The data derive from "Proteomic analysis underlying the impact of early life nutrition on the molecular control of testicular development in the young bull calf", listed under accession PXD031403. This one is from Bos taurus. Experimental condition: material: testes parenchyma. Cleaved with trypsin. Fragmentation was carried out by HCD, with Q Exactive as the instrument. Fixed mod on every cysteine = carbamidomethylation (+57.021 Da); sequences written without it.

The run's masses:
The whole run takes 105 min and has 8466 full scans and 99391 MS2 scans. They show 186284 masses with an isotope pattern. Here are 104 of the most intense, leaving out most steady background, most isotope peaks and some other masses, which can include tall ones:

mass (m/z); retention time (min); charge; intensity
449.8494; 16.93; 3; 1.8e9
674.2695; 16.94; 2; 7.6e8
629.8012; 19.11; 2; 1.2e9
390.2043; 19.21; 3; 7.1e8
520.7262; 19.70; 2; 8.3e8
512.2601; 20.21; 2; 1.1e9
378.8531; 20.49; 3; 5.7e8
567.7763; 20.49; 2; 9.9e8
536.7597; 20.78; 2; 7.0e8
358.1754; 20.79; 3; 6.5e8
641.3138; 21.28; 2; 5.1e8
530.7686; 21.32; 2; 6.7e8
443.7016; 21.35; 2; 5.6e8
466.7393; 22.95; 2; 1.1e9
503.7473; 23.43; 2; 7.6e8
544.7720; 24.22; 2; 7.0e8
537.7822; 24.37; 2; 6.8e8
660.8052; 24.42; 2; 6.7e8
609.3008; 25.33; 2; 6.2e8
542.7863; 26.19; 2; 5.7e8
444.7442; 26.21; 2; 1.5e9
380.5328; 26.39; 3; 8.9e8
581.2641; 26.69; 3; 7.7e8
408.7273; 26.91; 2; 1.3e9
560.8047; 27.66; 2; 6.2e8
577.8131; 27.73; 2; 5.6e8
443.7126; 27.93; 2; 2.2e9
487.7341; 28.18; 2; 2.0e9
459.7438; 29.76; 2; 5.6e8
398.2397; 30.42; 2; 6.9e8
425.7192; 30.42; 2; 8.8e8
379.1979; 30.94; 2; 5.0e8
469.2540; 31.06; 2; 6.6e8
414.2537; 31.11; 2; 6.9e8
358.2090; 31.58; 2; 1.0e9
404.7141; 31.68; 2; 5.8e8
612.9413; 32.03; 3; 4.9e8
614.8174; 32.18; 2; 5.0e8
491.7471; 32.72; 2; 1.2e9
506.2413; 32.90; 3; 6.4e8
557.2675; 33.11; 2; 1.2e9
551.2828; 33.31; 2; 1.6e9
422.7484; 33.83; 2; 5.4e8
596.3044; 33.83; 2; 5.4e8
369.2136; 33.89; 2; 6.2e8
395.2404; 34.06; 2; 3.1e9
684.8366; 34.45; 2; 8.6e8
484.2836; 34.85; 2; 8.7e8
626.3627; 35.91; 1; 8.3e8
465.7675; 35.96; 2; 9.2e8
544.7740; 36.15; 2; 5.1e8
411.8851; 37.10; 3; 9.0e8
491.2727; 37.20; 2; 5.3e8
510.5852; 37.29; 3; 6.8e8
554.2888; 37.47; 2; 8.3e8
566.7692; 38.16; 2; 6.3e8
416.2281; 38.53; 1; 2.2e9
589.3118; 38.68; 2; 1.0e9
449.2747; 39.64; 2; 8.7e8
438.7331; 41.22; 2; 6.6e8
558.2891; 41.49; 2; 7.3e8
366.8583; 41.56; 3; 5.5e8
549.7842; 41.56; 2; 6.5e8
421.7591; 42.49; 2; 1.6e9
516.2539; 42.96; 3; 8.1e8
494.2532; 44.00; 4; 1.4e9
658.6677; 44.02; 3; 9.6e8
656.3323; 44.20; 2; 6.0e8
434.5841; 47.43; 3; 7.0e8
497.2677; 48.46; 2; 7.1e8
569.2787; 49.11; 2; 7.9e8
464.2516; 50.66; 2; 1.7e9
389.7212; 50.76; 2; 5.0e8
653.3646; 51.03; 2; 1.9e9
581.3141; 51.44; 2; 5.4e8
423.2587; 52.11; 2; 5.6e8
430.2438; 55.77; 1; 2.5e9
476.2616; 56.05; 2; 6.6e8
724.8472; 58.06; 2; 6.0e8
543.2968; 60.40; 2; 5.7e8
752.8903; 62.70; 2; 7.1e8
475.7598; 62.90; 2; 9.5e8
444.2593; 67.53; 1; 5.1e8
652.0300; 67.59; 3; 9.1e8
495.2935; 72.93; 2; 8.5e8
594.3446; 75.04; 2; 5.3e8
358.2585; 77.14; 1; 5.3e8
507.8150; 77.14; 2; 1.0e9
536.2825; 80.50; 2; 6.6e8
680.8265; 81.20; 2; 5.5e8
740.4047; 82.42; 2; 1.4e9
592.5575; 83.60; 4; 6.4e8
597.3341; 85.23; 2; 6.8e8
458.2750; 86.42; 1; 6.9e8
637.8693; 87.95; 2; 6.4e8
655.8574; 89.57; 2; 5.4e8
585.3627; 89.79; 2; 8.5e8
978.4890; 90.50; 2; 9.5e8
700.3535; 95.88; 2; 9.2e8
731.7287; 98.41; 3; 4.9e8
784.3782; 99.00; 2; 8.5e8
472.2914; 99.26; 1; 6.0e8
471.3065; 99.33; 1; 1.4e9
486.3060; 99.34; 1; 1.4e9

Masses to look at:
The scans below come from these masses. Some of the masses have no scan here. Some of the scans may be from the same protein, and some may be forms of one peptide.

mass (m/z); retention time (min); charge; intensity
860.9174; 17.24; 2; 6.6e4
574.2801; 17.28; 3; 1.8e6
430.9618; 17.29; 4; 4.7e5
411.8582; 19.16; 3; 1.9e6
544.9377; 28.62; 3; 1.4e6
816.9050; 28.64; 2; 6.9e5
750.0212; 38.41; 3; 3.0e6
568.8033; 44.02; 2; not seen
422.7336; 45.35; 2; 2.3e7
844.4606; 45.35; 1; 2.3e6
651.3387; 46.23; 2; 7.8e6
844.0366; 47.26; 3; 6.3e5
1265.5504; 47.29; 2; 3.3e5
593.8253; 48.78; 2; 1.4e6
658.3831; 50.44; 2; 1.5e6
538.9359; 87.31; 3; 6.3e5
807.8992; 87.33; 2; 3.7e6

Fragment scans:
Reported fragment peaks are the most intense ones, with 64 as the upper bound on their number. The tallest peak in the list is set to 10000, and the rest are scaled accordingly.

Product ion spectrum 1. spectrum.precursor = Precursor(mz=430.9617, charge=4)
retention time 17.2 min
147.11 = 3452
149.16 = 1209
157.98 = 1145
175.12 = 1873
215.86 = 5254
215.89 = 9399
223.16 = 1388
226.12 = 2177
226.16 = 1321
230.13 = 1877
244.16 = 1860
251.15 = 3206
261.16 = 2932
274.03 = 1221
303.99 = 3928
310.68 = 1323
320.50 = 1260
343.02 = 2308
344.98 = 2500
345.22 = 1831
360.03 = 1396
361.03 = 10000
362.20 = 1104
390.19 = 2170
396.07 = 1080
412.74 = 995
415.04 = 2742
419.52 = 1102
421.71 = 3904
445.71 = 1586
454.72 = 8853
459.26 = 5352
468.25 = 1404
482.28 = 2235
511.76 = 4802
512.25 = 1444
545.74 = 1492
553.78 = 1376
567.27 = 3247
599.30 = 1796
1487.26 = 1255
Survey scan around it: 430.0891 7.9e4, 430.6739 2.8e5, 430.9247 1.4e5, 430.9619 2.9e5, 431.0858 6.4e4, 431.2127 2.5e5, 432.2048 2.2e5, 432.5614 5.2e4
Candidate: HLEQRDEPQEPTNK
Confidence in the match: 99%
Other possibilities: nothing close
Source protein: Nucleoprotein TPR (TPR, A0AAA9T4R9)
Peak identities:
y1 147.11
y2 261.16
y3 362.20
y4 459.26
y4++ 230.13
b2 251.15
b6++ 390.19
b7++ 454.72
b9++ 567.27
b7-H2O++ 445.71
a2 223.16

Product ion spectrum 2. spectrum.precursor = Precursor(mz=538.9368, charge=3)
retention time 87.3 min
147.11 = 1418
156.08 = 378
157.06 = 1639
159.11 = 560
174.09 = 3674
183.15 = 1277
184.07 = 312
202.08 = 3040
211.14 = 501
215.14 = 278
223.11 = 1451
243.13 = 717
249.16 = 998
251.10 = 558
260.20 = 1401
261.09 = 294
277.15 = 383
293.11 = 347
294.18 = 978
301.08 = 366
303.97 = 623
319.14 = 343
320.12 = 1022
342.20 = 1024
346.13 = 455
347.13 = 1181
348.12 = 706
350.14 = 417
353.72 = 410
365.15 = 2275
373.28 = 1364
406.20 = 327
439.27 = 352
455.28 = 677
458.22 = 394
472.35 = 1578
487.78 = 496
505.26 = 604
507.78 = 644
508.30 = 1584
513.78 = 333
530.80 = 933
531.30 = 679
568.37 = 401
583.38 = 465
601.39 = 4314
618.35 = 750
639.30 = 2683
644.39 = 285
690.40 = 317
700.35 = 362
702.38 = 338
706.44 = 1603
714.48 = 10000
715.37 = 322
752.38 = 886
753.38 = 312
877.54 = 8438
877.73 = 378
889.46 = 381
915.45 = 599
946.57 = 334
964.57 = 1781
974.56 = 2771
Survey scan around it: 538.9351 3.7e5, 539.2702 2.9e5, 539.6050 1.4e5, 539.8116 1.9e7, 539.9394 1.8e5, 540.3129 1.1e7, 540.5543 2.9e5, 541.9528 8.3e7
Candidate: LSQELEYITEDFK
Confidence in the match: 90%
Other possibilities: nothing close
Source protein: Nucleoprotein TPR (TPR, A0AAA9T4R9)
Peak identities:
y1 147.11
y2 294.18
y5 639.30
y6 752.38
y7 915.45
b4 458.22
b6 700.35
y2-NH3 277.15
Another precursor seems to contribute: NSYLEVLLK/2 at m/z 539.81, with b2 202.08, y2 260.20, b3 365.15, y3 373.28, y4 472.35, y5 601.39, y6 714.48, y7 877.54, y8 964.57

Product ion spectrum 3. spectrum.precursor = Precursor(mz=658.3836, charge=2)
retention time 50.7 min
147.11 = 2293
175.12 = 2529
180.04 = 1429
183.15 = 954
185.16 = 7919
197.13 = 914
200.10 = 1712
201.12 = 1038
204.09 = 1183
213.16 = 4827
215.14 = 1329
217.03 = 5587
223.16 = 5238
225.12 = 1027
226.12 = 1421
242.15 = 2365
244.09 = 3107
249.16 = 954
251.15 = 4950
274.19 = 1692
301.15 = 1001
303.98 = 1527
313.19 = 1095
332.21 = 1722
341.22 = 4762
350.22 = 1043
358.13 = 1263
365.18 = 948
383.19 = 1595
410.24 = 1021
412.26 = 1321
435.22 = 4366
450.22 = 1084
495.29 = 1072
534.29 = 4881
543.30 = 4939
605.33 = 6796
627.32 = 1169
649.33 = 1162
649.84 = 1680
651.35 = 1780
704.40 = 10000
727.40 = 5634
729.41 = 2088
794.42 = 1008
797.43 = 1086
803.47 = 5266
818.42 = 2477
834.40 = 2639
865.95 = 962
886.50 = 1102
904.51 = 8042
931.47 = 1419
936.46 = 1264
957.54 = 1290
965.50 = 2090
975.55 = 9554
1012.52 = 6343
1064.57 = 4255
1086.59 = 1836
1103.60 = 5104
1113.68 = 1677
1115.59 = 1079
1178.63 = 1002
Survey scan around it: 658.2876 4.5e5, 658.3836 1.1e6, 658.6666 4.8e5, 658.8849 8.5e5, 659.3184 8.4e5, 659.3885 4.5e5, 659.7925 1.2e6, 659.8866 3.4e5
Candidate: VLQATVVAVGSGSK
Confidence in the match: 99%
Other possibilities: nothing close
Source protein: 10 kDa heat shock protein, mitochondrial (HSPE1, P61603)
Peak identities:
y1 147.11
y5 435.22
y6 534.29
y7 605.33
y8 704.40
y9 803.47
y10 904.51
y11 975.55
y12 1103.60
b2 213.16
b3 341.22
b4 412.26
y10-H2O 886.50
y11-H2O 957.54
y12-NH3 1086.59
y12-H2O++ 543.30
b5-H2O 495.29
a2 185.16
internal QA 200.10
internal TV 201.12
internal LQ 242.15
internal QAT 301.15
internal LQA 313.19

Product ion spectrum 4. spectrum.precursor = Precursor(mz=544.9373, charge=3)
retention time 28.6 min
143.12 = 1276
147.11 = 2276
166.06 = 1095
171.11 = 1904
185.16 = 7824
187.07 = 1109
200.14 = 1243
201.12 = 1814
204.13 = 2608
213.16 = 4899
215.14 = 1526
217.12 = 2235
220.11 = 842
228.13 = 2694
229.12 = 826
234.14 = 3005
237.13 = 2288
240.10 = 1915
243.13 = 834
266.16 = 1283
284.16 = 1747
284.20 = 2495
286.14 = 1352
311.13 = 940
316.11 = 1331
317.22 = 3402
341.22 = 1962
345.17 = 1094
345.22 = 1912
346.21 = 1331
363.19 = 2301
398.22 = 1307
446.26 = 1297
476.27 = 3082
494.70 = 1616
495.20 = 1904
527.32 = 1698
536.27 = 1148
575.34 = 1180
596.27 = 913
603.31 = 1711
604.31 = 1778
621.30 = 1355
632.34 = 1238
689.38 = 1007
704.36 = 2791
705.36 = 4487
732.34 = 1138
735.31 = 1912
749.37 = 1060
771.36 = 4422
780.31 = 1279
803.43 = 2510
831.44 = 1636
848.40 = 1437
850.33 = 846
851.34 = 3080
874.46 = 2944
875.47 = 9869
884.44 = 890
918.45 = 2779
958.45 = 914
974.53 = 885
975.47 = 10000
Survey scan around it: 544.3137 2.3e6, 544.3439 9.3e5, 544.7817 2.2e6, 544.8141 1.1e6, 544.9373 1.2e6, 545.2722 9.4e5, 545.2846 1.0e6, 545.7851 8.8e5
Candidate: ERLEQDLQQM(ox)QAK
Confidence in the match: 90%
Other possibilities: nothing close
Source protein: Nucleoprotein TPR (TPR, A0AAA9T4R9)
Peak identities:
y1 147.11
y3 346.21
y5 621.30
y6 749.37
b6 771.36
b7 884.44
y2-H2O 200.14
y2-NH3 201.12
y6-NH3 732.34
Another precursor seems to contribute: IGDNNVIESK/2 at m/z 544.78, with b2 171.11, y2 234.14, b3 286.14, y3 363.19, y4 476.27, y5 575.34, y6 689.38, y7 803.43, y8 918.45, y9 975.47

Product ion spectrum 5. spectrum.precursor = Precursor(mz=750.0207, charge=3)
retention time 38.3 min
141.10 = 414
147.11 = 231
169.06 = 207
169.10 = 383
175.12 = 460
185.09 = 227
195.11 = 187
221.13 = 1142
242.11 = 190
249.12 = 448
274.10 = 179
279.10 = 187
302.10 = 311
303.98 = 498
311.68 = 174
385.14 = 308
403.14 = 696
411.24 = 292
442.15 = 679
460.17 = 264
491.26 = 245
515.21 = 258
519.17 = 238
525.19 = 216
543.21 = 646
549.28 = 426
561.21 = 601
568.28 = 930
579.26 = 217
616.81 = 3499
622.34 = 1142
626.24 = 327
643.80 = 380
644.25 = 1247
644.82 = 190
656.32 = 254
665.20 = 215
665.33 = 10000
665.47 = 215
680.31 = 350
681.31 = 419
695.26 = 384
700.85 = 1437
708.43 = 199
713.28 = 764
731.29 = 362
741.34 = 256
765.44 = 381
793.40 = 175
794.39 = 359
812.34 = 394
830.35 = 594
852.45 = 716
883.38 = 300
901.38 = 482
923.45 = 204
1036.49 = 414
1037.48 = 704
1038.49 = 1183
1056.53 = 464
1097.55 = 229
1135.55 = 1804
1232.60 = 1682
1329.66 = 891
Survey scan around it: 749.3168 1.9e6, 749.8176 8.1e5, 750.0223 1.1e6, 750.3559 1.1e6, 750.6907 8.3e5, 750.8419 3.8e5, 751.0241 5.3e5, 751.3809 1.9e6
Candidate: (ac)-SGDTGTTSVAPPPGETEPGHGVR
Confidence in the match: 99%
Other possibilities: nothing close
Source protein: Migration and invasion enhancer 1 (MIEN1, Q148C8)
Peak identities:
y1 175.12
y6 622.34
y6++ 311.68
y10 1038.49
y11 1135.55
y11++ 568.28
y12 1232.60
y12++ 616.81
y13 1329.66
y13++ 665.33
y14++ 700.85
b3 302.10
b4 403.14
b5 460.17
b6 561.21
b22++ 1037.48
y13-H2O++ 656.32
b2-H2O 169.06
b4-H2O 385.14
b5-H2O 442.15
b6-H2O 543.21
b7-H2O 644.25
b8-H2O 731.29
b9-H2O 830.35
b10-H2O 901.38
a3 274.10
internal AP-CO 141.10
internal AP 169.10
internal PP 195.11

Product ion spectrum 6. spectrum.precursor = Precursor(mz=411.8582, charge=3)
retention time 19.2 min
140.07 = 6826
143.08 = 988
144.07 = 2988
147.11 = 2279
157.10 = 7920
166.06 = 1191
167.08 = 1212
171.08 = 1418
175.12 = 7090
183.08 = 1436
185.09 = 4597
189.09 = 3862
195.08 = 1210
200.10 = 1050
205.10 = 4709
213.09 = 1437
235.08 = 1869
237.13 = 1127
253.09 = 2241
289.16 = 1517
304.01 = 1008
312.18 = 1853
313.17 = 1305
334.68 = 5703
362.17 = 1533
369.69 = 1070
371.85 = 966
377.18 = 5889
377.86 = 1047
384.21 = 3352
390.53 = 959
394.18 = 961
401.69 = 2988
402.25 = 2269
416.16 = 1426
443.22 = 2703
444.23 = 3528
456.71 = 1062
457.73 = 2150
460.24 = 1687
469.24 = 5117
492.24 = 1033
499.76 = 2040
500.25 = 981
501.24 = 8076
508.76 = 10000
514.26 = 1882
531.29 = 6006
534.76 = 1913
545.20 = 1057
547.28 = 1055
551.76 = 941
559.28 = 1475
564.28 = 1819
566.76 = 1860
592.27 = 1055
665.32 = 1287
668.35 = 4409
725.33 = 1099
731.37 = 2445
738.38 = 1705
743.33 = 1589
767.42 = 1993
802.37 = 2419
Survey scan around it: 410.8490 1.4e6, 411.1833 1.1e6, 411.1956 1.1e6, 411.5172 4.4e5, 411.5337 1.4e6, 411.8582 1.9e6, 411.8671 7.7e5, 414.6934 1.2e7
Candidate: TMAQHEELM(ox)K
Confidence in the match: 99%
Other possibilities: nothing close
Source protein: Nucleoprotein TPR (TPR, A0AAA9T4R9)
Peak identities:
y1 147.11
y5 665.32
y6 802.37
y6++ 401.69
y8++ 501.24
y9++ 566.76
y6-CH4SO 738.38
y6-CH4SO++ 369.69
y7-H2O++ 456.71
y8-CH4SO++ 469.24
y8-H2O++ 492.24
y9-CH4SO++ 534.76
a2 205.10
Another precursor seems to contribute: ETSM(ox)VHELNR/3 at m/z 411.20, with y1 175.12, y2 289.16, y3 402.25, y4 531.29, y5 668.35, y6 767.42

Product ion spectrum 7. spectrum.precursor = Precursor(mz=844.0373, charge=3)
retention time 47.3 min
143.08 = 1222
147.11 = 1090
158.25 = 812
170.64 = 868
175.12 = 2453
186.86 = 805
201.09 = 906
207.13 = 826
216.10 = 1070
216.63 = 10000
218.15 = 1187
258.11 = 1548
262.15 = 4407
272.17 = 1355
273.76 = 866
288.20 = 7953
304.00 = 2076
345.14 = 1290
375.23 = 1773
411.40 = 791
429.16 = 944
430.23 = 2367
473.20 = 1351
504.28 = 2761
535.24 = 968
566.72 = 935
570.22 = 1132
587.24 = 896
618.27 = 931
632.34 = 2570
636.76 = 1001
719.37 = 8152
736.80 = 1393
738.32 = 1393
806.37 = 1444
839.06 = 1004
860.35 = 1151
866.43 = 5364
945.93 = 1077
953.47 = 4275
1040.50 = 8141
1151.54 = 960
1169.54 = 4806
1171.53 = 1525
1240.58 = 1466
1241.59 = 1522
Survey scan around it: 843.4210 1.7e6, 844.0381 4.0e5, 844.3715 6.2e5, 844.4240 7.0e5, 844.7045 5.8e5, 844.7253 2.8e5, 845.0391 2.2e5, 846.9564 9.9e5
Candidate: AADSQNSGEGNTGTAESSFSQEISR
Confidence in the match: 99%
Other possibilities: nothing close
Source protein: Nucleoprotein TPR (TPR, A0AAA9T4R9)
Peak identities:
y1 175.12
y2 262.15
y3 375.23
y4 504.28
y5 632.34
y6 719.37
y7 866.43
y8 953.47
y9 1040.50
y10 1169.54
y11 1240.58
b2 143.08
b3 258.11
b4 345.14
b5 473.20
b6 587.24
b9 860.35
y10-H2O 1151.54
b6-NH3 570.22
internal AE 201.09
internal SQ 216.10
y11 13C 1241.59

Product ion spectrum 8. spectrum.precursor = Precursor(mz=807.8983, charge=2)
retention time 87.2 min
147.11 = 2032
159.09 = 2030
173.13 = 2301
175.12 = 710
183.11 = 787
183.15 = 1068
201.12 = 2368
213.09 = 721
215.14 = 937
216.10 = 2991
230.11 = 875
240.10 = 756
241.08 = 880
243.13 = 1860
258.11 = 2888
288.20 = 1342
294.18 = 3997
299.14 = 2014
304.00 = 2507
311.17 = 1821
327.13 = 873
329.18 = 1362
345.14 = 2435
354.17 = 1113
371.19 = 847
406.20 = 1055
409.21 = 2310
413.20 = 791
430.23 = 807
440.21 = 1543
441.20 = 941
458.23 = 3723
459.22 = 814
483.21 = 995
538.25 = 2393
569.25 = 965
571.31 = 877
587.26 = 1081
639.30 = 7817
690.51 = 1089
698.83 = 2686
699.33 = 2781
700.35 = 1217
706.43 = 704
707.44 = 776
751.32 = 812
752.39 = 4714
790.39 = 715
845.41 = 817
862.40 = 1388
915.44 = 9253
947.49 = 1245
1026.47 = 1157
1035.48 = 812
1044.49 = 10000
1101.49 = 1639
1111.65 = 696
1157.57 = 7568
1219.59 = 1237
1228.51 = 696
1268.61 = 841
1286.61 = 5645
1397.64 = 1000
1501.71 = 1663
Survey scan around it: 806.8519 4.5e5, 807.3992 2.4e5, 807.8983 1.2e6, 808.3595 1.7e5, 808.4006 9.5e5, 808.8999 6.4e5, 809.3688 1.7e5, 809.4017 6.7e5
The same neutral mass as scan 2, at another charge and at about the same time. Recurring here: scan 2's b4, b6, y1, y2, y5, y6 and y7.
Candidate: LSQELEYITEDFK
Confidence in the match: 99%
Other possibilities: nothing close
Source protein: Nucleoprotein TPR (TPR, A0AAA9T4R9)
Peak identities:
y1 147.11
y2 294.18
y3 409.21
y4 538.25
y5 639.30
y6 752.39
y7 915.44
y8 1044.49
y9 1157.57
y10 1286.61
y12 1501.71
b2 201.12
b3 329.18
b4 458.23
b5 571.31
b6 700.35
y8-H2O 1026.47
y10-H2O 1268.61
y11-NH3 1397.64
y11-H2O++ 698.83
y11-NH3++ 699.33
b2-H2O 183.11
b3-H2O 311.17
b4-H2O 440.21
b4-NH3 441.20
b7-H2O 845.41
a2 173.13
a4 430.23
internal IT 215.14
internal SQ 216.10
internal QE-CO 230.11
internal QE-H2O 240.10
internal EL 243.13
internal QE 258.11
internal SQE 345.14
internal QEL 371.19
internal LEY 406.20

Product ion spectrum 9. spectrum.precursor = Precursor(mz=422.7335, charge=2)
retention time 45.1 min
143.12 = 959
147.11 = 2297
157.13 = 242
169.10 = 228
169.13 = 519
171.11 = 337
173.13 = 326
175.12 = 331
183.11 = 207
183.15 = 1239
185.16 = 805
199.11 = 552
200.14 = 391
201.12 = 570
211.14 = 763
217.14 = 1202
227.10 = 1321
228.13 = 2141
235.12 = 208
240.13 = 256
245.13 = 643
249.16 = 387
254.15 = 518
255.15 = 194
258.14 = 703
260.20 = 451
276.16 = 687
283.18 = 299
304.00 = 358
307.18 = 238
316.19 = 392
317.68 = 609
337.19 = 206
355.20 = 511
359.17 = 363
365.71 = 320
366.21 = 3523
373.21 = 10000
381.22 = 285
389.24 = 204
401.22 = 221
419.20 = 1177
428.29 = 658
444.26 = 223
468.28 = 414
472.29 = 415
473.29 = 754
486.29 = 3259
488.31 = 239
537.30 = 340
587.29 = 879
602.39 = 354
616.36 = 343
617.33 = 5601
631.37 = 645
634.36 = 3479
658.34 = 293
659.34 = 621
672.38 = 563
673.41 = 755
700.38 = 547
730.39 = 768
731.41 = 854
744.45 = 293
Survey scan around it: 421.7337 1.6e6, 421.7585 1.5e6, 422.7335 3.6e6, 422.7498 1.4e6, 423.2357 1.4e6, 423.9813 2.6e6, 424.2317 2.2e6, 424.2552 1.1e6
Candidate: GGIMLPEK
Confidence in the match: 99%
Other possibilities: nothing close
Source protein: 10 kDa heat shock protein, mitochondrial (HSPE1, P61603)
Peak identities:
y1 147.11
y2 276.16
y3 373.21
y4 486.29
y5 617.33
y6++ 365.71
b3 228.13
b4 359.17
y2-H2O 258.14
y3-H2O 355.20
y4-H2O 468.28
a3 200.14
internal GI-CO 143.12
internal GI 171.11
internal LP-CO 183.15
internal PE-CO 199.11
internal LP 211.14
internal IM-CO 217.14
internal PE 227.10
internal IM 245.13

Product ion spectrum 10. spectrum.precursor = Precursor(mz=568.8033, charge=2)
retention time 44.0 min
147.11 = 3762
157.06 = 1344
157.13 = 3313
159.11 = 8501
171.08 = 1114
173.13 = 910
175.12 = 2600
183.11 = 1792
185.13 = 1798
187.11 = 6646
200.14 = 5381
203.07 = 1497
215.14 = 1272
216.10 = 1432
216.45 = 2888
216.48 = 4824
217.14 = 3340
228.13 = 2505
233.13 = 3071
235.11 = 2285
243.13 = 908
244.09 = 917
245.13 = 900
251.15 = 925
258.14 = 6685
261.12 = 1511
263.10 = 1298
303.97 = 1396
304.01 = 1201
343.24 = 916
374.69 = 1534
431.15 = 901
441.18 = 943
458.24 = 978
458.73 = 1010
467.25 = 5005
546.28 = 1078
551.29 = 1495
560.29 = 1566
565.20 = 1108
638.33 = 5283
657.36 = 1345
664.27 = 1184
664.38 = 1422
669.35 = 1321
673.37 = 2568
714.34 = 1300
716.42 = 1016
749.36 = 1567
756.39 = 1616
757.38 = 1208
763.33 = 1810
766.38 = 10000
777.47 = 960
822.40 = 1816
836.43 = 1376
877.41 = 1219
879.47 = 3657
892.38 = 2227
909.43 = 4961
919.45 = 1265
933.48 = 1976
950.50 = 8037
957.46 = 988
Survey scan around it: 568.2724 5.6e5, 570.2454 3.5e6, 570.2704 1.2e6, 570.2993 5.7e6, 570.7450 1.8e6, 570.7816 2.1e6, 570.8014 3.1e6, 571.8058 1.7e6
Candidate: SVAIQSQFTR
Confidence in the match: 90%
Other possibilities: nothing close
Source protein: Nucleoprotein TPR (TPR, A0AAA9T4R9)
Peak identities:
y1 175.12
y4 551.29
y5 638.33
y6 766.38
y7 879.47
y8 950.50
b2 187.11
b3 258.14
y6-NH3 749.36
y6-H2O++ 374.69
y8-NH3 933.48
y8-NH3++ 467.25
a2 159.11
parent-NH3++ 560.29
internal AI-CO 157.13
internal AI 185.13
internal QS 216.10

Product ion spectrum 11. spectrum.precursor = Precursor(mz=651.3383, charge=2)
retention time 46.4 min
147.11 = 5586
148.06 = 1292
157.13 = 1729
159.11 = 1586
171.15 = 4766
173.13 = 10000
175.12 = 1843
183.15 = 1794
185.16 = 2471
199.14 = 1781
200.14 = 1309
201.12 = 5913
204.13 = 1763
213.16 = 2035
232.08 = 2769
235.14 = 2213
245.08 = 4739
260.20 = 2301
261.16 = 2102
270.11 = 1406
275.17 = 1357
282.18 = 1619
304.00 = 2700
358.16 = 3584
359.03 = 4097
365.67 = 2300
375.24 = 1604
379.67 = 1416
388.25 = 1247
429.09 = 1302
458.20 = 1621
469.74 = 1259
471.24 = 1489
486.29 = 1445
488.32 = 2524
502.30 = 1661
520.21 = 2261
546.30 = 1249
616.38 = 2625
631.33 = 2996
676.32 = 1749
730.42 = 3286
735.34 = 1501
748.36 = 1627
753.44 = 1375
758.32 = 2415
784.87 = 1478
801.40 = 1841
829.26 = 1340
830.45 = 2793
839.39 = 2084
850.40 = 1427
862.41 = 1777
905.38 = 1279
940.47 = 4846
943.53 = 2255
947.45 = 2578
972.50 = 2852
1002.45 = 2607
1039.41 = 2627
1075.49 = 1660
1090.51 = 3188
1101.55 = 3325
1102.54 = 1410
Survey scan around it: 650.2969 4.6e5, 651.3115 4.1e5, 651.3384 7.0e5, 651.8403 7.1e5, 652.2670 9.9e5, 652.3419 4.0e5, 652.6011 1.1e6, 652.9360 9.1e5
Candidate: SLENQVENLQK
Confidence in the match: 99%
Other possibilities: nothing close
Source protein: Nucleoprotein TPR (TPR, A0AAA9T4R9)
Peak identities:
y1 147.11
y2 275.17
y3 388.25
y4 502.30
y5 631.33
y6 730.42
y8 972.50
y9 1101.55
b2 201.12
a2 173.13

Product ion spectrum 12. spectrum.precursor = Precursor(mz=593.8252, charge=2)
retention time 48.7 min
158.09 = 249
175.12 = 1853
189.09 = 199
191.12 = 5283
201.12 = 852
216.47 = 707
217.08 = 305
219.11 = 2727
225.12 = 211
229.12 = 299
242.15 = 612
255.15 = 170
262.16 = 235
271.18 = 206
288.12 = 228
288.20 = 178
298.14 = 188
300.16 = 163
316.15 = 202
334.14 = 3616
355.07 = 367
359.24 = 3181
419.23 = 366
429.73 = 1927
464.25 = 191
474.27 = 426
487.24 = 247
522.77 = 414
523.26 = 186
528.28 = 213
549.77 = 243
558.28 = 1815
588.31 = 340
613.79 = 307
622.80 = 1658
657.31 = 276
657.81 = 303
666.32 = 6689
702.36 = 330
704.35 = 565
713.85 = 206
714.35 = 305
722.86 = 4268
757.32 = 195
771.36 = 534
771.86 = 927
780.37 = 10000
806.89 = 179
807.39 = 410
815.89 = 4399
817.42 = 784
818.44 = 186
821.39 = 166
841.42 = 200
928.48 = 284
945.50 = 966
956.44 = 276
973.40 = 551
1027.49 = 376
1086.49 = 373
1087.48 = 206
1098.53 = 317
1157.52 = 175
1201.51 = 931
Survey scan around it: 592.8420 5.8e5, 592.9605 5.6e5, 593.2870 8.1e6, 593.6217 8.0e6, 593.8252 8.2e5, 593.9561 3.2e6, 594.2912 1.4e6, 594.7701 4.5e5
Candidate: IQQLTEELGR
Confidence in the match: 90%
Other possibilities: nothing close
Source protein: Nucleoprotein TPR (TPR, A0AAA9T4R9)
Peak identities:
y1 175.12
y4 474.27
y6 704.35
y8 945.50
b2 242.15
y1-NH3 158.09
y8-NH3 928.48
y8-H2O++ 464.25
y9-H2O++ 528.28
b2-NH3 225.12

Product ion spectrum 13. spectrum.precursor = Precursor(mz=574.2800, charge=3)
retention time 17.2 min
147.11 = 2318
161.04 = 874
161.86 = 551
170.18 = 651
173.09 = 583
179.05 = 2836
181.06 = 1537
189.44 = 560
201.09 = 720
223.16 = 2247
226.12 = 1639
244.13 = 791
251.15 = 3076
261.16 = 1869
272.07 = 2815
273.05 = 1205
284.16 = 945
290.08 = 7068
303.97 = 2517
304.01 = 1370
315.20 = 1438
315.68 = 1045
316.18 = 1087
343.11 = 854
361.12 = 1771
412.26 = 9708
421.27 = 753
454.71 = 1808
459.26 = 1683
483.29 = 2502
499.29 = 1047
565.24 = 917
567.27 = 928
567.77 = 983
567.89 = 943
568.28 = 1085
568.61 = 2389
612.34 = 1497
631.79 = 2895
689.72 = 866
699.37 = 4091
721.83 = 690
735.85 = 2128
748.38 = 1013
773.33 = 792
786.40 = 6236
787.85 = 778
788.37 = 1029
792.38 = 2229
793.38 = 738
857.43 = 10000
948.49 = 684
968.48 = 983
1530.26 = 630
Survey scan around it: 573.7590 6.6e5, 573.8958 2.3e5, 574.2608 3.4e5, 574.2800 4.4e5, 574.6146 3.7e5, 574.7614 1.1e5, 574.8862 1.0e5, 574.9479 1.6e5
Same neutral mass as scan 1, at another charge and at about the same time. Shared peaks include that scan's b2, b7++, b9++, y1, y2 and y4.
Candidate: HLEQRDEPQEPTNK
Confidence in the match: 99%
Other possibilities: nothing close
Source protein: Nucleoprotein TPR (TPR, A0AAA9T4R9)
Peak identities:
y1 147.11
y2 261.16
y4 459.26
y12++ 735.85
y13++ 792.38
b2 251.15
b7++ 454.71
b9++ 567.27
b10++ 631.79
y2-NH3 244.13
y3-NH3++ 173.09
b12-H2O++ 721.83
a2 223.16
parent-H2O+++ 568.28
parent-NH3+++ 568.61
b9++ 13C 567.77

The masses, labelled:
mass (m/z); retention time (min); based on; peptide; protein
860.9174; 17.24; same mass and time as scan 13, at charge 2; HLEQRDEPQEPTNK; TPR
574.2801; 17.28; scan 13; HLEQRDEPQEPTNK; TPR
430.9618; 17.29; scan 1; HLEQRDEPQEPTNK; TPR
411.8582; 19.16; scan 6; TMAQHEELM(ox)K; TPR
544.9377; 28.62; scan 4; ERLEQDLQQM(ox)QAK; TPR
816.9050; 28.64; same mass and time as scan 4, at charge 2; ERLEQDLQQM(ox)QAK; TPR
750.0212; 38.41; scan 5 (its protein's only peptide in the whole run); (ac)-SGDTGTTSVAPPPGETEPGHGVR; MIEN1 (rests on one peptide)
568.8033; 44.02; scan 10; SVAIQSQFTR; TPR
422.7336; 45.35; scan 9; GGIMLPEK; HSPE1
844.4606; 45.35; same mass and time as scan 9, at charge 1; GGIMLPEK; HSPE1
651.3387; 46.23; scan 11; SLENQVENLQK; TPR
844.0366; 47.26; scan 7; AADSQNSGEGNTGTAESSFSQEISR; TPR
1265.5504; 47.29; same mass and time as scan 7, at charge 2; AADSQNSGEGNTGTAESSFSQEISR; TPR
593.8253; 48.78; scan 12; IQQLTEELGR; TPR
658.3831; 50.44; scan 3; VLQATVVAVGSGSK; HSPE1
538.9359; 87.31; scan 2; LSQELEYITEDFK; TPR
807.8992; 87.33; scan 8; LSQELEYITEDFK; TPR

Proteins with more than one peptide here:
- Scans 1, 2, 4, 6, 7, 8, 10, 11, 12 and 13: 8 peptides of Nucleoprotein TPR (TPR, A0AAA9T4R9). These scans cover residues 182-191, 210-222, 1329-1338, 1358-1370, 1442-1451, 1566-1576, 1698-1711 and 2104-2128 of its 2436 residues.
- Scans 3 and 9: 2 peptides of 10 kDa heat shock protein, mitochondrial (HSPE1, P61603). These scans cover residues 29-36 and 41-54 of its 102 residues.